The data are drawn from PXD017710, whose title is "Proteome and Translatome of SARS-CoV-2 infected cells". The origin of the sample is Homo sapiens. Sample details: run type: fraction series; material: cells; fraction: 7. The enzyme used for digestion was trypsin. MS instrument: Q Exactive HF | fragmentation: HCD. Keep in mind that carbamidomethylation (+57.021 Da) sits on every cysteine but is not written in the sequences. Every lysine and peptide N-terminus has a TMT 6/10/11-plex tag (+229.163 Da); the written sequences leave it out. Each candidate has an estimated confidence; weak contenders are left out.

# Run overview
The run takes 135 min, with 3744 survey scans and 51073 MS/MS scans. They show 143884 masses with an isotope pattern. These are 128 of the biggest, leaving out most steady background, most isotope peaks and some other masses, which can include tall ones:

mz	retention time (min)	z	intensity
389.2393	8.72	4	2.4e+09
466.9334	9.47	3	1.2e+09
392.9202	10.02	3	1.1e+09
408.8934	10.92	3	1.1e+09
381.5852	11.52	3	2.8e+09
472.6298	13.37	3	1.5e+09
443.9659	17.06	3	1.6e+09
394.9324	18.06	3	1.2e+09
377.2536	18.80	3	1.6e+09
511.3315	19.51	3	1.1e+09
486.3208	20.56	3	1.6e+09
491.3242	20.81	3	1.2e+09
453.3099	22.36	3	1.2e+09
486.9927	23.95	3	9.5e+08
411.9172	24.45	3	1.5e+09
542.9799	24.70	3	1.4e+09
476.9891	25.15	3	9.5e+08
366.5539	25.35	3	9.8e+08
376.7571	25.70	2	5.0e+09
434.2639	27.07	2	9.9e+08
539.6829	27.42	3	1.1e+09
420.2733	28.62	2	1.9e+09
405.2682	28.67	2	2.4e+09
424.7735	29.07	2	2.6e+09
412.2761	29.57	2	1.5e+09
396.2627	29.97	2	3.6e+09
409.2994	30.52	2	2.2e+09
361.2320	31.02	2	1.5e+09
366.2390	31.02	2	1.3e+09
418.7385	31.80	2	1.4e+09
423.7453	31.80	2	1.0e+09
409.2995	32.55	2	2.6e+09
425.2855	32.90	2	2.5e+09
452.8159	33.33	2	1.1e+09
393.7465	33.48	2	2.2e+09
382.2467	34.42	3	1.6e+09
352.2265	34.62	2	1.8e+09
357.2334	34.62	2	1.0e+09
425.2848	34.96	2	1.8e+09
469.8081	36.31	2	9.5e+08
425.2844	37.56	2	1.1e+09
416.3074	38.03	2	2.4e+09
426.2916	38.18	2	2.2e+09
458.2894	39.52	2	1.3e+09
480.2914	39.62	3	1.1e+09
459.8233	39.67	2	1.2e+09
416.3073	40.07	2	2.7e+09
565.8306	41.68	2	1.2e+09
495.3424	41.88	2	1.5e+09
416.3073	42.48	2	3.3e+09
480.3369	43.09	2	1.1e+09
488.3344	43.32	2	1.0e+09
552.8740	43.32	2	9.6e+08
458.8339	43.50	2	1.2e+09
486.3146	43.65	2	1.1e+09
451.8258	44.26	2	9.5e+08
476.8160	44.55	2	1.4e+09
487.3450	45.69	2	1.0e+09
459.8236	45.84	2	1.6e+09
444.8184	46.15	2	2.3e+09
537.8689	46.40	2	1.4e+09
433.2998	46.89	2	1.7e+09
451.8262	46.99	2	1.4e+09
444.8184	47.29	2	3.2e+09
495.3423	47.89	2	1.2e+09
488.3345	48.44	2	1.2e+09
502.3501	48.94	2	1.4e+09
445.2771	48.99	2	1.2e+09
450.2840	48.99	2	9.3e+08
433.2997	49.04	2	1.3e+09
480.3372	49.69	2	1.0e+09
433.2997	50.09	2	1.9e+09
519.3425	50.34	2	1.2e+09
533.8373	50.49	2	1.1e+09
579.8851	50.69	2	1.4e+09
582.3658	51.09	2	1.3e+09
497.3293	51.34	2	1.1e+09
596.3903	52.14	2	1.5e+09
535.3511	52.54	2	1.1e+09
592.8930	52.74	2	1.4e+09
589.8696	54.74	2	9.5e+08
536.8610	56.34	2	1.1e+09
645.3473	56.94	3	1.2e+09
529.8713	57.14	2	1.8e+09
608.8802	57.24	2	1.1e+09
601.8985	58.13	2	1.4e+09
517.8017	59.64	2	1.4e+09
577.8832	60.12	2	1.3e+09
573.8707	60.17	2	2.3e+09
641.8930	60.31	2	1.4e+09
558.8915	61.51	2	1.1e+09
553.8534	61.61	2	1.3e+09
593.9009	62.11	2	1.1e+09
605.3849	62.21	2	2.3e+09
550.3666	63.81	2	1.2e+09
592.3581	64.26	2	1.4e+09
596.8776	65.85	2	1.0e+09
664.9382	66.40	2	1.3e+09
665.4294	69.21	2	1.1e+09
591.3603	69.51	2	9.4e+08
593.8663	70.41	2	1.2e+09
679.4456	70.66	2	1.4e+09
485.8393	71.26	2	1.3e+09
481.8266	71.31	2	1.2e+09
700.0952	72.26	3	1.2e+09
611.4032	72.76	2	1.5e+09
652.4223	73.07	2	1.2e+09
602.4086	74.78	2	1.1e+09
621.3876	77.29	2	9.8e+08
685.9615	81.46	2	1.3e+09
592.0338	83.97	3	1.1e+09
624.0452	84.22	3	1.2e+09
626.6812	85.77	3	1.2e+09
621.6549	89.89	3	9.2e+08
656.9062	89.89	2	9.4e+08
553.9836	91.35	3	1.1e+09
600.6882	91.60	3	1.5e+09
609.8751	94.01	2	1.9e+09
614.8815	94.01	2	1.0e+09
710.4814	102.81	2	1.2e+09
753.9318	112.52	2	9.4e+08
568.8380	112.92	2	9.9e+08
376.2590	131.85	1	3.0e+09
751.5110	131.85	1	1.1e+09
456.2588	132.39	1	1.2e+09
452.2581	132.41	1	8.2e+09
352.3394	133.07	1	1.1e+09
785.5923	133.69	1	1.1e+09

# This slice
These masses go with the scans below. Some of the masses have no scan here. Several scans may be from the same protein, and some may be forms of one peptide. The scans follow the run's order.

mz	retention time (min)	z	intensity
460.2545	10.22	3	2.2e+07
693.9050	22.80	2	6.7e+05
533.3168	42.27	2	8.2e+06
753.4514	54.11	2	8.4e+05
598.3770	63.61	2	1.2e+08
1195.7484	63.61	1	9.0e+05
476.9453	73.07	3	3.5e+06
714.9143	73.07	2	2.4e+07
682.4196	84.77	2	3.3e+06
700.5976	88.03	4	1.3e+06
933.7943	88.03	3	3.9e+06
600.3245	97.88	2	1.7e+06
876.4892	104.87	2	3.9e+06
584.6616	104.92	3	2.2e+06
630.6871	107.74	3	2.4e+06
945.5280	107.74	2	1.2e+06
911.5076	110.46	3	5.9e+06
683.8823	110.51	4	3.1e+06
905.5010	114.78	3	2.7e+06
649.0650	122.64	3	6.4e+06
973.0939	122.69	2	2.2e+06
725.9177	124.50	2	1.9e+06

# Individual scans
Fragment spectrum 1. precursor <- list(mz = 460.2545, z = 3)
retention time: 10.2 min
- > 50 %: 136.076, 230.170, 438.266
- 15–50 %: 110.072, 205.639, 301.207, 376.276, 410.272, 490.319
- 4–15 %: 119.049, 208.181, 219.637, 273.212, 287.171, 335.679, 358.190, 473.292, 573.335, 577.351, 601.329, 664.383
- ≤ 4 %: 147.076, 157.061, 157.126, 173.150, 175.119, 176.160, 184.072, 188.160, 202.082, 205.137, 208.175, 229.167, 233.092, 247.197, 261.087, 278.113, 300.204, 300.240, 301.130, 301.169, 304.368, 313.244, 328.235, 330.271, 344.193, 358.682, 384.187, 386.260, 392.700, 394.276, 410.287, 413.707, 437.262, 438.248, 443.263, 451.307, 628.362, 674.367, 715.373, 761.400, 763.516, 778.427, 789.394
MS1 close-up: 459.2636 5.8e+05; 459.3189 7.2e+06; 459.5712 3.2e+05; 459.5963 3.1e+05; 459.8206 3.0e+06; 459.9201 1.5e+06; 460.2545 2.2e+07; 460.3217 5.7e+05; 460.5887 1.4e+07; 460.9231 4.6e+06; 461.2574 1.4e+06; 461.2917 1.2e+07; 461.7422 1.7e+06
Match: AHYNSSNK (prob. 99%)
Protein: Glutaryl-CoA dehydrogenase, mitochondrial (GCDH, Q92947)
Peak annotations: 136.076: Y immonium, 438.266: b_2, 230.170: tag ion, 301.207: b_1, 410.272: a_2, 110.072: H immonium, 376.276: y_1, 490.319: y_2, 273.212: a_1, 577.351: y_3, 219.637: b_2^2, 664.383: y_4, 358.190: b_4^2, 601.329: b_3, 473.292: y_2-NH3, 573.335: a_3, 301.169: b_3^2, 278.113: internal YN, 392.700: b_5-H2O^2, 778.427: y_5, 761.400: y_5-NH3, 715.373: b_4, 301.130: internal HY, 202.082: internal NS, 184.072: internal NS-H2O

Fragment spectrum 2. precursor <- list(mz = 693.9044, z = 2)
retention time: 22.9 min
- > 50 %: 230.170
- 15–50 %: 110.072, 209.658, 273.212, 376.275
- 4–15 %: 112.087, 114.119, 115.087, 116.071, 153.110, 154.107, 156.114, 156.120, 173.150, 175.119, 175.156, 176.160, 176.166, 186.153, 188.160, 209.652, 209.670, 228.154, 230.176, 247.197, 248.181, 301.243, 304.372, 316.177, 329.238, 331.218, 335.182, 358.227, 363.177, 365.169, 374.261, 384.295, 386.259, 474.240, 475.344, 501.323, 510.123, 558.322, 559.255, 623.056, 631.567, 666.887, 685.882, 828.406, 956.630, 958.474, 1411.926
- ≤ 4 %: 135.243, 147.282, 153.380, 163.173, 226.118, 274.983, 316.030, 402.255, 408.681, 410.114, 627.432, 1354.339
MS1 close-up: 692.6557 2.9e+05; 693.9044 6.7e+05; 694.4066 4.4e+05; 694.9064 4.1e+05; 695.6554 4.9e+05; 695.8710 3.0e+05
Match: no reliable match

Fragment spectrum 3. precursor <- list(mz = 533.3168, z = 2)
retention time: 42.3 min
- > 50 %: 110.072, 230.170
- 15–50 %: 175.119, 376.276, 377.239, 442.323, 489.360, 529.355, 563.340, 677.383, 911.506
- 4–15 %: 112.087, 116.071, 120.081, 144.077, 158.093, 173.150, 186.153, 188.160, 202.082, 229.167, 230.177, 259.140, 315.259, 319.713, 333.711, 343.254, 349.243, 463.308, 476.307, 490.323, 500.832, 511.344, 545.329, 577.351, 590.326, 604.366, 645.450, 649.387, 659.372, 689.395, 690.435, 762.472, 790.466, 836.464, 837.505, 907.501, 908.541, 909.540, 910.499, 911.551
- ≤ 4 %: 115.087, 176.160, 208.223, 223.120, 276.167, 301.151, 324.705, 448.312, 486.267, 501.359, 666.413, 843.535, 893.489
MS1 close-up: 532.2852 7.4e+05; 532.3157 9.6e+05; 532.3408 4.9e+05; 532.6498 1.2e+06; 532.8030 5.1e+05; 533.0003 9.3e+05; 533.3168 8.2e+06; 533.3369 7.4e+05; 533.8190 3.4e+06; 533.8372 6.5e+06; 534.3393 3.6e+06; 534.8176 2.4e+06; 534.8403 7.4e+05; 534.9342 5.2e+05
Match: FVSNITR (prob. 99%)
Protein: DNA (cytosine-5)-methyltransferase 1 (DNMT1, P26358)
Peak annotations: 230.170: tag ion, 677.383: b_4, 175.119: y_1, 377.239: b_1, 563.340: b_3, 349.243: a_1, 476.307: b_2, 158.093: y_1-NH3, 649.387: a_4, 259.140: y_2-NH3, 689.395: y_6, 659.372: b_4-H2O, 120.081: F immonium, 590.326: y_5, 545.329: b_3-H2O, 112.087: R-NH3 immonium, 762.472: a_5, 790.466: b_5, 301.151: internal VSN, 276.167: y_2, 448.312: a_2, 486.267: y_4-NH3

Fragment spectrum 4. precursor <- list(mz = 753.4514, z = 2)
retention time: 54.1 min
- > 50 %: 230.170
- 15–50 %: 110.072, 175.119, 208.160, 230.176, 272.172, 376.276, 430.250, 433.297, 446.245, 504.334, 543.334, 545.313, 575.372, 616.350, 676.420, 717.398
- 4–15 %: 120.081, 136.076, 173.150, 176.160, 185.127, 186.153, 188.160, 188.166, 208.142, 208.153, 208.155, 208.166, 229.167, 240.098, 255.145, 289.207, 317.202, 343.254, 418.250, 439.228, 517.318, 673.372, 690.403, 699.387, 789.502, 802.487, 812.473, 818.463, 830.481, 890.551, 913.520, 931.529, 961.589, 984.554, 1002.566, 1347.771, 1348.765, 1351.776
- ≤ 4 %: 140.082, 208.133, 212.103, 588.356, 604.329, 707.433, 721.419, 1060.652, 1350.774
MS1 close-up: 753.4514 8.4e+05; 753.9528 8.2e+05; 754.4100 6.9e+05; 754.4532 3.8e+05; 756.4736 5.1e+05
Match: SEVATLTAAGK (prob. 99%)
Protein: ATP synthase F(1) complex subunit gamma, mitochondrial (ATP5F1C, P36542)
Peak annotations: 230.170: tag ion, 446.245: b_2, 545.313: b_3, 433.297: y_2, 616.350: b_4, 717.398: b_5, 676.420: y_5, 504.334: y_3, 376.276: y_1, 575.372: y_4, 418.250: a_2, 961.589: y_8, 517.318: a_3, 830.481: b_6, 699.387: b_5-H2O, 317.202: b_1, 931.529: b_7, 812.473: b_6-H2O, 890.551: y_7, 984.554: b_8-H2O, 913.520: b_7-H2O, 789.502: y_6, 289.207: a_1, 1002.566: b_8, 802.487: a_6, 1060.652: y_9, 588.356: a_4

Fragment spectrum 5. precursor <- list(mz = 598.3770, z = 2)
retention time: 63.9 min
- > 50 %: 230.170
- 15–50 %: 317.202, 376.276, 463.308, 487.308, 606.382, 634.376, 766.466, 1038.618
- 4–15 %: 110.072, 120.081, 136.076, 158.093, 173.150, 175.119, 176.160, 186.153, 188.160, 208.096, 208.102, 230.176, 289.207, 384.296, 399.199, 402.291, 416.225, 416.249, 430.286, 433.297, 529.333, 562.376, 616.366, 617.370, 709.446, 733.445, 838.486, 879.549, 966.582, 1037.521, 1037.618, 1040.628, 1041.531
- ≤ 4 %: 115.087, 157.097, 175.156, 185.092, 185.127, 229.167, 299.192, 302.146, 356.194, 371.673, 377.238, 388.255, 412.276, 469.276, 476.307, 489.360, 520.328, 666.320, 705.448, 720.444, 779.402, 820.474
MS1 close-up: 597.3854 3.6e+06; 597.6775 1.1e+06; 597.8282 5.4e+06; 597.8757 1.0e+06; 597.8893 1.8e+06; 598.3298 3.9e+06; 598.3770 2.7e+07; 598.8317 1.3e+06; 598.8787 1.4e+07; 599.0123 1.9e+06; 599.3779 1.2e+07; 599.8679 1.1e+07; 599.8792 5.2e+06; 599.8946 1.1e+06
Match: SLGFVSK (prob. 99%)
Protein: Group XIIB secretory phospholipase A2-like protein (PLA2G12B, Q9BX93)
Peak annotations: 230.170: tag ion, 317.202: b_1, 634.376: b_4, 463.308: y_2, 376.276: y_1, 487.308: b_3, 606.382: a_4, 766.466: y_5, 562.376: y_3, 289.207: a_1, 733.445: b_5, 430.286: b_2, 402.291: a_2, 879.549: y_6, 616.366: b_4-H2O, 120.081: F immonium, 709.446: y_4, 412.276: b_2-H2O, 705.448: a_5, 820.474: b_6

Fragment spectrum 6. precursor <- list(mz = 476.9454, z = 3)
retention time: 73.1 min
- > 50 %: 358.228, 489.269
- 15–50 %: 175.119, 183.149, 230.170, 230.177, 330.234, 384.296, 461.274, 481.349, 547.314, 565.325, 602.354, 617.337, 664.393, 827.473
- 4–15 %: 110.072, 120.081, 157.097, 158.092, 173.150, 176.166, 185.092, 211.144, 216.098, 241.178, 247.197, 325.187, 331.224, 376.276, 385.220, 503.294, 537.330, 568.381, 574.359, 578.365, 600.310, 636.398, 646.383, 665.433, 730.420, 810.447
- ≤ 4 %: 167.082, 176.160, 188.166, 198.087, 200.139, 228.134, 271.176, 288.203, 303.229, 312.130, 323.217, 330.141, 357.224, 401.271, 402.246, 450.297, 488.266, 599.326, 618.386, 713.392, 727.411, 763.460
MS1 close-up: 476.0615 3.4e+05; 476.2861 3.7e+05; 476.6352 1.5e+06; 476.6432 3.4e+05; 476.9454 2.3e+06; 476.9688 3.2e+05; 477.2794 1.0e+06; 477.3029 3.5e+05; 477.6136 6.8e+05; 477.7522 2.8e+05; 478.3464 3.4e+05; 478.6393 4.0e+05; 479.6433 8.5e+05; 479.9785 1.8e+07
Match: QMLPLNTNIR (prob. 99%)
Protein: Exportin-1 (XPO1, O14980)
Peak annotations: 358.228: b_1, 489.269: b_2, 602.354: b_3, 617.337: y_5, 230.170: tag ion, 827.473: y_7, 330.234: a_1, 461.274: a_2, 183.149: internal LP-CO, 175.119: y_1, 216.098: internal NT, 730.420: y_6, 503.294: y_4, 600.310: y_5-NH3, 574.359: a_3, 158.092: y_1-NH3, 211.144: internal LP, 810.447: y_7-NH3, 385.220: y_3-NH3, 325.187: internal PLN, 271.176: y_2-NH3, 200.139: internal LN-CO, 599.326: y_5-H2O, 713.392: y_6-NH3, 288.203: y_2, 228.134: internal LN, 402.246: y_3, 198.087: internal NT-H2O, 330.141: internal NTN, 312.130: internal NTN-H2O

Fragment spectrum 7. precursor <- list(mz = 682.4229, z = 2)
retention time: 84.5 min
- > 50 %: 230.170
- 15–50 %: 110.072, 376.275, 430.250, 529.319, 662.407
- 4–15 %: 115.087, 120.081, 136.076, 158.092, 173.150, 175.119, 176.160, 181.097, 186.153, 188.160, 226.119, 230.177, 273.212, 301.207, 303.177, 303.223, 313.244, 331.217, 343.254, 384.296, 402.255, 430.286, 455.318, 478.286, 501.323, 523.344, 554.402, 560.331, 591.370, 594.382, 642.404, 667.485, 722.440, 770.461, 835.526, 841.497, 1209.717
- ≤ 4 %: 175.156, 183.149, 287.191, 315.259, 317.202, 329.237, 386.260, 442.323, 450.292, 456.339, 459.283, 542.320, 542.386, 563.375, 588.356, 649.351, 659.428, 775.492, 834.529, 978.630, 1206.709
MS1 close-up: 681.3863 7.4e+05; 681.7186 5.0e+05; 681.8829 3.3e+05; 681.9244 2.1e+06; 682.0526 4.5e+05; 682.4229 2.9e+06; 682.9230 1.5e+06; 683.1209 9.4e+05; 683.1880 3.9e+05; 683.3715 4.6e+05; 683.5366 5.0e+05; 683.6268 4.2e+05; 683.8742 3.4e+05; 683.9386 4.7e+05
Match: AEVLQAFK (prob. 99%)
Protein: Inositol 1,4,5-trisphosphate-gated calcium channel ITPR2 (ITPR2, Q14571)
Peak annotations: 230.170: tag ion, 430.250: b_2, 529.319: b_3, 376.275: y_1, 120.081: F immonium, 770.461: b_5, 642.404: b_4, 301.207: b_1, 594.382: y_3, 523.344: y_2, 402.255: a_2, 835.526: y_5, 273.212: a_1, 501.323: a_3, 841.497: b_6, 722.440: y_4, 459.283: y_6-NH3^2

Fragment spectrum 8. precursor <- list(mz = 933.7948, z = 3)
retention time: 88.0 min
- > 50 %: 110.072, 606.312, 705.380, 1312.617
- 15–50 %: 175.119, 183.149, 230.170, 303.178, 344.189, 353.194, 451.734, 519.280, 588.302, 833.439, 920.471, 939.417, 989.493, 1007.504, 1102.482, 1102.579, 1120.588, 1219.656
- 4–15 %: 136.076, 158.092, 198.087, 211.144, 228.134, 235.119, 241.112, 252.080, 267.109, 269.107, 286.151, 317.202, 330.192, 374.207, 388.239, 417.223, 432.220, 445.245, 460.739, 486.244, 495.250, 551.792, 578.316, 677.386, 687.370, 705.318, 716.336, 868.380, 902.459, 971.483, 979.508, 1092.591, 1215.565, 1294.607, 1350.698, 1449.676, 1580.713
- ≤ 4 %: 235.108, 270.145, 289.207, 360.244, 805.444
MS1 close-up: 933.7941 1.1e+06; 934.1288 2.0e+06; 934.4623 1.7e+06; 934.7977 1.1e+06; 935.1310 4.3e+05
Match: SAMSVQSSLVMHPIYAYGSEEQR (prob. 99%)
Protein: Glutaryl-CoA dehydrogenase, mitochondrial (GCDH, Q92947)
Peak annotations: 110.072: H immonium, 1312.617: y_11, 705.380: b_5, 606.312: b_4, 989.493: b_8-H2O, 1007.504: b_8, 1102.482: y_9, 833.439: b_6, 183.149: internal PI-CO, 1219.656: b_10, 303.178: y_2, 519.280: b_3, 1120.588: b_9, 588.302: b_4-H2O, 920.471: b_7, 230.170: tag ion, 939.417: y_8, 1102.579: b_9-H2O, 175.119: y_1, 211.144: internal PI, 705.318: y_6, 687.370: b_5-H2O, 868.380: y_7, 374.207: internal PIY, 1215.565: y_10, 136.076: Y immonium, 388.239: b_2, 1449.676: y_12, 235.119: internal HP, 1350.698: b_11, 269.107: internal MH, 241.112: internal MH-CO, 445.245: internal PIYA, 677.386: a_5, 902.459: b_7-H2O, 432.220: y_3, 317.202: b_1, 1294.607: y_11-H2O, 1092.591: a_9, 716.336: y_12-H2O^2, 228.134: internal VQ, 286.151: y_2-NH3, 1580.713: y_13, 578.316: a_4, 158.092: y_1-NH3, 979.508: a_8, 805.444: a_6, 289.207: a_1, 235.108: internal YA, 360.244: a_2

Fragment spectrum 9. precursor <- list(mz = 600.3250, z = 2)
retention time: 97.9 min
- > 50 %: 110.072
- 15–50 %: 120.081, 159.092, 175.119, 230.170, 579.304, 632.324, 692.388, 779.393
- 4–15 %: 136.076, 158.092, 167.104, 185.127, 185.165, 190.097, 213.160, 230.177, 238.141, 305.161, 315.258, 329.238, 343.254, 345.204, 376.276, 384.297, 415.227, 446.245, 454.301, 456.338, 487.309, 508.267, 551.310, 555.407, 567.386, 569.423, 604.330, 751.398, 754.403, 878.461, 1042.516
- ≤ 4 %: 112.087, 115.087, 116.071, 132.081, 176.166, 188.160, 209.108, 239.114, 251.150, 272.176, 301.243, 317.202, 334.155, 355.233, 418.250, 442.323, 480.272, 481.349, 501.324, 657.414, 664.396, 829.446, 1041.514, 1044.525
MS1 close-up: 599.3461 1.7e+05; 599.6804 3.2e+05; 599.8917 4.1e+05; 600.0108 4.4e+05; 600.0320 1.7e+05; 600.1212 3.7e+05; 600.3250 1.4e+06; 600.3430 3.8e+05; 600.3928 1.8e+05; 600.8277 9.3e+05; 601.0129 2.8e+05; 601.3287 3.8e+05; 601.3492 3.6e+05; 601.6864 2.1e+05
Match: SEWFVFR (prob. 99%)
Protein: Serine/threonine-protein kinase Sgk3 (SGK3, Q96BR1)
Peak annotations: 120.081: F immonium, 230.170: tag ion, 175.119: y_1, 159.092: W immonium, 632.324: b_3, 779.393: b_4, 446.245: b_2, 158.092: y_1-NH3, 751.398: a_4, 754.403: y_5, 305.161: y_2-NH3, 604.330: a_3, 878.461: b_5, 418.250: a_2, 317.202: b_1, 112.087: R-NH3 immonium

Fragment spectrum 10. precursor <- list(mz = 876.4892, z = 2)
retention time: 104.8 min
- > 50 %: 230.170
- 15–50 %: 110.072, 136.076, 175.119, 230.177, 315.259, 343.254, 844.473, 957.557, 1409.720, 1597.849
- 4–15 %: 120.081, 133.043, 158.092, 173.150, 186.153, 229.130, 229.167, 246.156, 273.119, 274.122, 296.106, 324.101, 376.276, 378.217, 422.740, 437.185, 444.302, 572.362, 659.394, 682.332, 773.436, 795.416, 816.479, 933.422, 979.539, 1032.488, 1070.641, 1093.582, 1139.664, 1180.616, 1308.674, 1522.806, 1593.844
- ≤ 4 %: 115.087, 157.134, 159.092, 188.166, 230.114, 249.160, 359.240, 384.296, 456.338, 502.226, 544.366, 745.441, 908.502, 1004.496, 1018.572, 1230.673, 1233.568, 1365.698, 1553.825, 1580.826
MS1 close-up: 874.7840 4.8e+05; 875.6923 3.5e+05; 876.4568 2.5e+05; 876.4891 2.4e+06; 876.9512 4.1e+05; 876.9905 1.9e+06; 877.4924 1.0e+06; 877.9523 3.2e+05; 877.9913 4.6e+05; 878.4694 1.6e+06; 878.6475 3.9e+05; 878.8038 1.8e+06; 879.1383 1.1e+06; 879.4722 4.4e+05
Match: ITQSNAILCYIAR (prob. 99%)
Protein: Glutathione S-transferase Mu 4 (GSTM4, Q03013) (or a close relative)
Peak annotations: 230.170: tag ion, 844.473: b_6, 175.119: y_1, 343.254: b_1, 315.259: a_1, 136.076: Y immonium, 1409.720: y_12, 957.557: b_7, 773.436: b_5, 444.302: b_2, 1180.616: y_10, 437.185: internal LCY, 158.092: y_1-NH3, 572.362: b_3, 1070.641: b_8, 1308.674: y_11, 296.106: internal CY-CO, 133.043: C(cam) immonium, 979.539: y_8, 795.416: y_6, 324.101: internal CY, 274.122: internal LC, 659.394: b_4, 816.479: a_6, 273.119: internal SNA, 682.332: y_5, 246.156: y_2, 229.130: y_2-NH3, 1093.582: y_9, 908.502: y_7, 544.366: a_3, 1230.673: b_9, 359.240: y_3, 745.441: a_5, 230.114: internal TQ

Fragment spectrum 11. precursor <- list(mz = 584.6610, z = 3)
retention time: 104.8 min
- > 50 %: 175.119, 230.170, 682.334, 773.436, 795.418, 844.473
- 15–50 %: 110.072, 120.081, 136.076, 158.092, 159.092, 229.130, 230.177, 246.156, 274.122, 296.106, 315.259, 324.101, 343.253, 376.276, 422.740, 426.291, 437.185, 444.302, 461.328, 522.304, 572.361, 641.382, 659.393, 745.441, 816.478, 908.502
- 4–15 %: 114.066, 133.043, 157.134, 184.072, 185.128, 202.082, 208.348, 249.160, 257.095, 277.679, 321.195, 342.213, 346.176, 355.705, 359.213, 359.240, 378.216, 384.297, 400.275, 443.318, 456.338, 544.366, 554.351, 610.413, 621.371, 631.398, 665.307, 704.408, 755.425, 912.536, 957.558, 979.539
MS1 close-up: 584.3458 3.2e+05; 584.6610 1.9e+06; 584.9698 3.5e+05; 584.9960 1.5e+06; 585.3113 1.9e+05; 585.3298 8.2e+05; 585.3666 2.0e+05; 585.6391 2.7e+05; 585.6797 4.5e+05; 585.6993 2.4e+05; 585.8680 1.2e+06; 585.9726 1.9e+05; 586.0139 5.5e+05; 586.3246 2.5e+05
Same neutral mass as scan 10, at another charge and at about the same time. Shared peaks include that scan's b_7, y_1, y_2, y_3, y_5, y_6, y_7 and y_8.
Match: ITQSNAILCYIAR (prob. 99%)
Protein: Glutathione S-transferase Mu 4 (GSTM4, Q03013) (or a close relative)
Peak annotations: 795.418: y_6, 773.436: b_5, 682.334: y_5, 230.170: tag ion, 175.119: y_1, 844.473: b_6, 572.361: b_3, 343.253: b_1, 136.076: Y immonium, 444.302: b_2, 274.122: internal LC, 437.185: internal LCY, 296.106: internal CY-CO, 659.393: b_4, 522.304: y_4, 641.382: b_4-H2O, 324.101: internal CY, 908.502: y_7, 816.478: a_6, 426.291: b_2-H2O, 315.259: a_1, 246.156: y_2, 158.092: y_1-NH3, 229.130: y_2-NH3, 745.441: a_5, 359.240: y_3, 133.043: C(cam) immonium, 185.128: internal AI, 755.425: b_5-H2O, 157.134: internal AI-CO, 979.539: y_8, 342.213: y_3-NH3, 957.558: b_7, 665.307: y_5-NH3, 544.366: a_3, 202.082: internal SN, 554.351: b_3-H2O, 631.398: a_4, 184.072: internal SN-H2O

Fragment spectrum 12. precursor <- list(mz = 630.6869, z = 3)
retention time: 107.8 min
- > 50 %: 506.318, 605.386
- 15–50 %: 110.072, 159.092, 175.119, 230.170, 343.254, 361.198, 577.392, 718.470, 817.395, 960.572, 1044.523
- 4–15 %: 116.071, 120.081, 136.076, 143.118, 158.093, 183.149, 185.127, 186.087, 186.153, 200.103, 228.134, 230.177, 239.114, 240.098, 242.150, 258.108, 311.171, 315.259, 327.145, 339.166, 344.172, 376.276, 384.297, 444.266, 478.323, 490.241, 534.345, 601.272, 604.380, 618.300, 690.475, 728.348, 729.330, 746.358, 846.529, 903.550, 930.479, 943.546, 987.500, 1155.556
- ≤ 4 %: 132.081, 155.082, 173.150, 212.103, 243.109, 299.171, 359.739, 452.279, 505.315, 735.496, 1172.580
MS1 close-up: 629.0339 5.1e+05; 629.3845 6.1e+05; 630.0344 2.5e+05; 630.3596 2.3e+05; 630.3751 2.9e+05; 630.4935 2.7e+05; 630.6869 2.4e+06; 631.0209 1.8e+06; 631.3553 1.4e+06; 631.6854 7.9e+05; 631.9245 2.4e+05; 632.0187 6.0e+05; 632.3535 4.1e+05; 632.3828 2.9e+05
Match: LYVLQGGLAQQEWR (prob. 99%)
Protein: Proteasome activator complex subunit 4 (PSME4, Q14997)
Peak annotations: 605.386: b_3, 506.318: b_2, 230.170: tag ion, 343.254: b_1, 718.470: b_4, 361.198: y_2, 817.395: y_6, 175.119: y_1, 159.092: W immonium, 1044.523: y_9, 577.392: a_3, 960.572: b_7, 746.358: y_5, 136.076: Y immonium, 618.300: y_4, 315.259: a_1, 478.323: a_2, 158.093: y_1-NH3, 344.172: y_2-NH3, 729.330: y_5-NH3, 240.098: internal QE-H2O, 200.103: internal AQ, 987.500: y_8, 846.529: b_5, 490.241: y_3, 903.550: b_6, 186.087: internal QG, 228.134: internal GGL, 242.150: internal LQ, 601.272: y_4-NH3, 258.108: internal QE, 930.479: y_7, 943.546: b_7-NH3, 728.348: y_5-H2O, 690.475: a_4, 185.127: internal LA, 1155.556: y_10-NH3, 1172.580: y_10, 299.171: internal LQG, 243.109: internal QGG

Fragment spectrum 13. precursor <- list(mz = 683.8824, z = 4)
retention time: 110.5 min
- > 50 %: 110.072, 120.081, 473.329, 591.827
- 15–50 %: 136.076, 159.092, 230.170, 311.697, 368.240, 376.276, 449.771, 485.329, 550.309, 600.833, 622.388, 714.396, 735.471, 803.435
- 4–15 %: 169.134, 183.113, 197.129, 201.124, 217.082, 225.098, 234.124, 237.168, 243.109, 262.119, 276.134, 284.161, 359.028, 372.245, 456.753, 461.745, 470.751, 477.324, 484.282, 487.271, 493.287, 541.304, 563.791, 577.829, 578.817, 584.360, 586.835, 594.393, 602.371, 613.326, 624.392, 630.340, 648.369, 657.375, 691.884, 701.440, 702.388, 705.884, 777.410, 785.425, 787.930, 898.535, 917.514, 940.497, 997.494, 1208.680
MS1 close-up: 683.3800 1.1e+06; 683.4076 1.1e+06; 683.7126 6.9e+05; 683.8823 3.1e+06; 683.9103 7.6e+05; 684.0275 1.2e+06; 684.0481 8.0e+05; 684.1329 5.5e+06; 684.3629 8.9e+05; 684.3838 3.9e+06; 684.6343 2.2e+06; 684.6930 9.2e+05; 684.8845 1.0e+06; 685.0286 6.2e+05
Match: AALHLYSNTLNFQISEVEPK (prob. 99%)
Protein: N-alpha-acetyltransferase 10 (NAA10, P41227)
Peak annotations: 473.329: y_2, 110.072: H immonium, 591.827: b_9-H2O^2, 120.081: F immonium, 376.276: y_1, 230.170: tag ion, 311.697: b_4^2, 485.329: b_3, 622.388: b_4, 600.833: b_9^2, 368.240: b_5^2, 714.396: b_11^2, 735.471: b_5, 550.309: b_8^2, 449.771: b_6^2, 136.076: Y immonium, 602.371: y_3, 584.360: y_3-H2O, 217.082: internal SE, 701.440: y_4, 541.304: b_8-H2O^2, 493.287: b_7^2, 898.535: b_6, 234.124: internal NF-CO, 372.245: b_2, 484.282: b_7-H2O^2, 917.514: y_6, 276.134: internal FQ, 648.369: b_10-H2O^2, 787.930: b_12^2, 237.168: y_2^2, 183.113: internal IS-H2O, 594.393: a_4, 201.124: internal IS, 705.884: b_11-NH3^2, 657.375: b_10^2, 262.119: internal NF

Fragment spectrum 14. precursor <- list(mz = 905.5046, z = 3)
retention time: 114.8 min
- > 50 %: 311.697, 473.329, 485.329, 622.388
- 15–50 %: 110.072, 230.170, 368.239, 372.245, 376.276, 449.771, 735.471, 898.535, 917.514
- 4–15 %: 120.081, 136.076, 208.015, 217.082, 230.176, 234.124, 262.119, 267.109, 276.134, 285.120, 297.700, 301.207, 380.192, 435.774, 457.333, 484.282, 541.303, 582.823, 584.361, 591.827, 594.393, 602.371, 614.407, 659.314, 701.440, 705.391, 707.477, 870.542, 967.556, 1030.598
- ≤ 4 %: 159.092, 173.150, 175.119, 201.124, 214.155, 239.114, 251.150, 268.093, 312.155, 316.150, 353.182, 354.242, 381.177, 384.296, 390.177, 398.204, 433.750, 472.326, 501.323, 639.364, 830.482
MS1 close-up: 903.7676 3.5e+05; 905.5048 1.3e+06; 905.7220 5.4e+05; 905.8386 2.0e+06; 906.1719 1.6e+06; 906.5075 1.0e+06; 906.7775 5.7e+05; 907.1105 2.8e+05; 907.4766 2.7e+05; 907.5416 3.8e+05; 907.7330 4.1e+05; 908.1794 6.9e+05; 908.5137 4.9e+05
Compared with scan 13, this peptide measures about 18.01 Da lighter. Recurring here: that scan's b_5^2, b_6, b_6^2, y_1, y_2, y_3, y_4 and y_6. Shifted by that mass, divided by the ion's charge: scan 13's b_7^2 to 484.282, b_8^2 to 541.303, b_9^2 to 591.827, b_11^2 to 705.391.
Match: AALHLYS(-h2o)NTLNFQISEVEPK (prob. 90%)
Protein: N-alpha-acetyltransferase 10 (NAA10, P41227)
Peak annotations: 473.329: y_2, 311.697: b_4^2, 485.329: b_3, 622.388: b_4, 110.072: H immonium, 230.170: tag ion, 368.239: b_5^2, 735.471: b_5, 898.535: b_6, 376.276: y_1, 449.771: b_6^2, 372.245: b_2, 917.514: y_6, 584.361: y_3-H2O, 602.371: y_3, 594.393: a_4, 484.282: b_7^2, 120.081: F immonium, 285.120: internal S(-h2o)NT, 136.076: Y immonium, 541.303: b_8^2, 701.440: y_4, 582.823: b_9-H2O^2, 301.207: b_1, 267.109: internal S(-h2o)NT-H2O, 591.827: b_9^2, 705.391: b_11^2, 967.556: b_7, 870.542: a_6, 217.082: internal SE, 457.333: a_3, 234.124: internal NF-CO, 276.134: internal FQ, 1030.598: y_7, 707.477: a_5, 262.119: internal NF, 830.482: y_5, 251.150: internal LH, 201.124: internal IS, 398.204: internal S(-h2o)NTL, 390.177: internal NFQ, 639.364: b_10-H2O^2, 316.150: internal SEV

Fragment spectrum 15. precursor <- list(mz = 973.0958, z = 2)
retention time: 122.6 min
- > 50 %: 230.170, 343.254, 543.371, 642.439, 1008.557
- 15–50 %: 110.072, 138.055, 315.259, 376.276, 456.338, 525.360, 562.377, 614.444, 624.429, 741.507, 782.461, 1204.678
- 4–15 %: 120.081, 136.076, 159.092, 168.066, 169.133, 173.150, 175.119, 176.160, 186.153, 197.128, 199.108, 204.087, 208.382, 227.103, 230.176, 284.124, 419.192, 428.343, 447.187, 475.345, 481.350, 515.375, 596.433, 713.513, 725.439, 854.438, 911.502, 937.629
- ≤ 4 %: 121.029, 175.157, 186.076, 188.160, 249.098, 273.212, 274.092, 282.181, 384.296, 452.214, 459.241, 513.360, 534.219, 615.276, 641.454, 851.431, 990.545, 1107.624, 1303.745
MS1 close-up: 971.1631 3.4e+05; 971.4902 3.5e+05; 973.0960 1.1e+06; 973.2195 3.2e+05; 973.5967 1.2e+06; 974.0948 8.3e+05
Match: LLSVVPVPEGYSVK (prob. 99%)
Protein: Adipose-secreted signaling protein (ADISSP, Q9GZN8)
Peak annotations: 230.170: tag ion, 543.371: b_3, 642.439: b_4, 1008.557: y_7, 343.254: b_1, 376.276: y_1, 741.507: b_5, 456.338: b_2, 624.429: b_4-H2O, 315.259: a_1, 525.360: b_3-H2O, 614.444: a_4, 782.461: y_5, 562.377: y_3, 1204.678: y_9, 475.345: y_2, 284.124: internal PEG, 136.076: Y immonium, 515.375: a_3, 725.439: y_4, 428.343: a_2, 713.513: a_5, 169.133: internal VP-CO, 197.128: internal VP, 227.103: internal PE, 199.108: internal PE-CO, 447.187: internal PEGY, 911.502: y_6, 937.629: b_7, 990.545: y_7-H2O, 1107.624: y_8, 534.219: internal PEGYS, 1303.745: y_10

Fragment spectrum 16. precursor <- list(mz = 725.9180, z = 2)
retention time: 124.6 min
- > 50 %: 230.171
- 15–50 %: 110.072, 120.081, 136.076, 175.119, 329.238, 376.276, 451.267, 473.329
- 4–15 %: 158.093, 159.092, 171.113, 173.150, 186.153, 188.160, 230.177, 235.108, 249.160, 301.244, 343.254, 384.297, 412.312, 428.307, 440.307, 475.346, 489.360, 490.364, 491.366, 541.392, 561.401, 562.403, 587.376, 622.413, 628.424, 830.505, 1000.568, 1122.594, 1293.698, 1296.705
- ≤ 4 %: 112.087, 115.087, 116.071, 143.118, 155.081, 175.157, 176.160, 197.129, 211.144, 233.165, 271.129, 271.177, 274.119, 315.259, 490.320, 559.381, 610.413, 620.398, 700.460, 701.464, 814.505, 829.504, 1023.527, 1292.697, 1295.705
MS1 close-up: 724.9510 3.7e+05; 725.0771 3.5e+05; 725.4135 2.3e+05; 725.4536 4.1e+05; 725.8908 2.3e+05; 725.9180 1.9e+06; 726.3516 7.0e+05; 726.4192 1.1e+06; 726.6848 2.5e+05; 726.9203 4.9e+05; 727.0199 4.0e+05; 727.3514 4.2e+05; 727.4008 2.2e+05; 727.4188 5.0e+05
Match: VVLSWADYLR (prob. 99%)
Protein: Solute carrier family 35 member C2 (SLC35C2, Q9NQQ7)
Peak annotations: 230.171: tag ion, 136.076: Y immonium, 175.119: y_1, 451.267: y_3, 329.238: b_1, 301.244: a_1, 159.092: W immonium, 428.307: b_2, 1000.568: b_7, 628.424: b_4, 541.392: b_3, 1122.594: y_9, 158.093: y_1-NH3, 1023.527: y_8, 814.505: b_5, 271.177: y_2-NH3, 112.087: R-NH3 immonium, 610.413: b_4-H2O

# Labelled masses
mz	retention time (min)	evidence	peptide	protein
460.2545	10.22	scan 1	AHYNSSNK	GCDH
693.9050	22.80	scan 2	unassigned	-
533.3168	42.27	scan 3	FVSNITR	DNMT1
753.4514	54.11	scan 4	SEVATLTAAGK	ATP5F1C
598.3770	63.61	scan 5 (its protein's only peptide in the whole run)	SLGFVSK	PLA2G12B (rests on one peptide)
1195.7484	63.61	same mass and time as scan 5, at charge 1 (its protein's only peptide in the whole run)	SLGFVSK	PLA2G12B (rests on one peptide)
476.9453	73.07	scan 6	QMLPLNTNIR	XPO1
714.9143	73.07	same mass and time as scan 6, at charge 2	QMLPLNTNIR	XPO1
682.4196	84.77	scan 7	AEVLQAFK	ITPR2
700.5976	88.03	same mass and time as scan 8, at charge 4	SAMSVQSSLVMHPIYAYGSEEQR	GCDH
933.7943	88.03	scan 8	SAMSVQSSLVMHPIYAYGSEEQR	GCDH
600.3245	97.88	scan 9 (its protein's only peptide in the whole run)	SEWFVFR	SGK3 (rests on one peptide)
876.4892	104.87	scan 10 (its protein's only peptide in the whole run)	ITQSNAILCYIAR	GSTM4 (or a close relative) (rests on one peptide)
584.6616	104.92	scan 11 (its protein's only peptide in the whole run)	ITQSNAILCYIAR	GSTM4 (or a close relative) (rests on one peptide)
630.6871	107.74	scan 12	LYVLQGGLAQQEWR	PSME4
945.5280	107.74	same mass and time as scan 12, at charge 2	LYVLQGGLAQQEWR	PSME4
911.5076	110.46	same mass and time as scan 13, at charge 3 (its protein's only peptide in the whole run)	AALHLYSNTLNFQISEVEPK	NAA10 (rests on one peptide)
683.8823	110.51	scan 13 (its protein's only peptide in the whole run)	AALHLYSNTLNFQISEVEPK	NAA10 (rests on one peptide)
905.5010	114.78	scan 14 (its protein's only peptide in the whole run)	AALHLYS(-h2o)NTLNFQISEVEPK	NAA10 (rests on one peptide)
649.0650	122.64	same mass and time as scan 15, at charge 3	LLSVVPVPEGYSVK	ADISSP
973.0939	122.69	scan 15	LLSVVPVPEGYSVK	ADISSP
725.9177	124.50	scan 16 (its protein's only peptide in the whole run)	VVLSWADYLR	SLC35C2 (rests on one peptide)

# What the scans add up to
- Scans 1 and 8: 2 peptides of Glutaryl-CoA dehydrogenase, mitochondrial (GCDH, Q92947). These scans cover residues 139-161 and 195-202 of its 438 residues.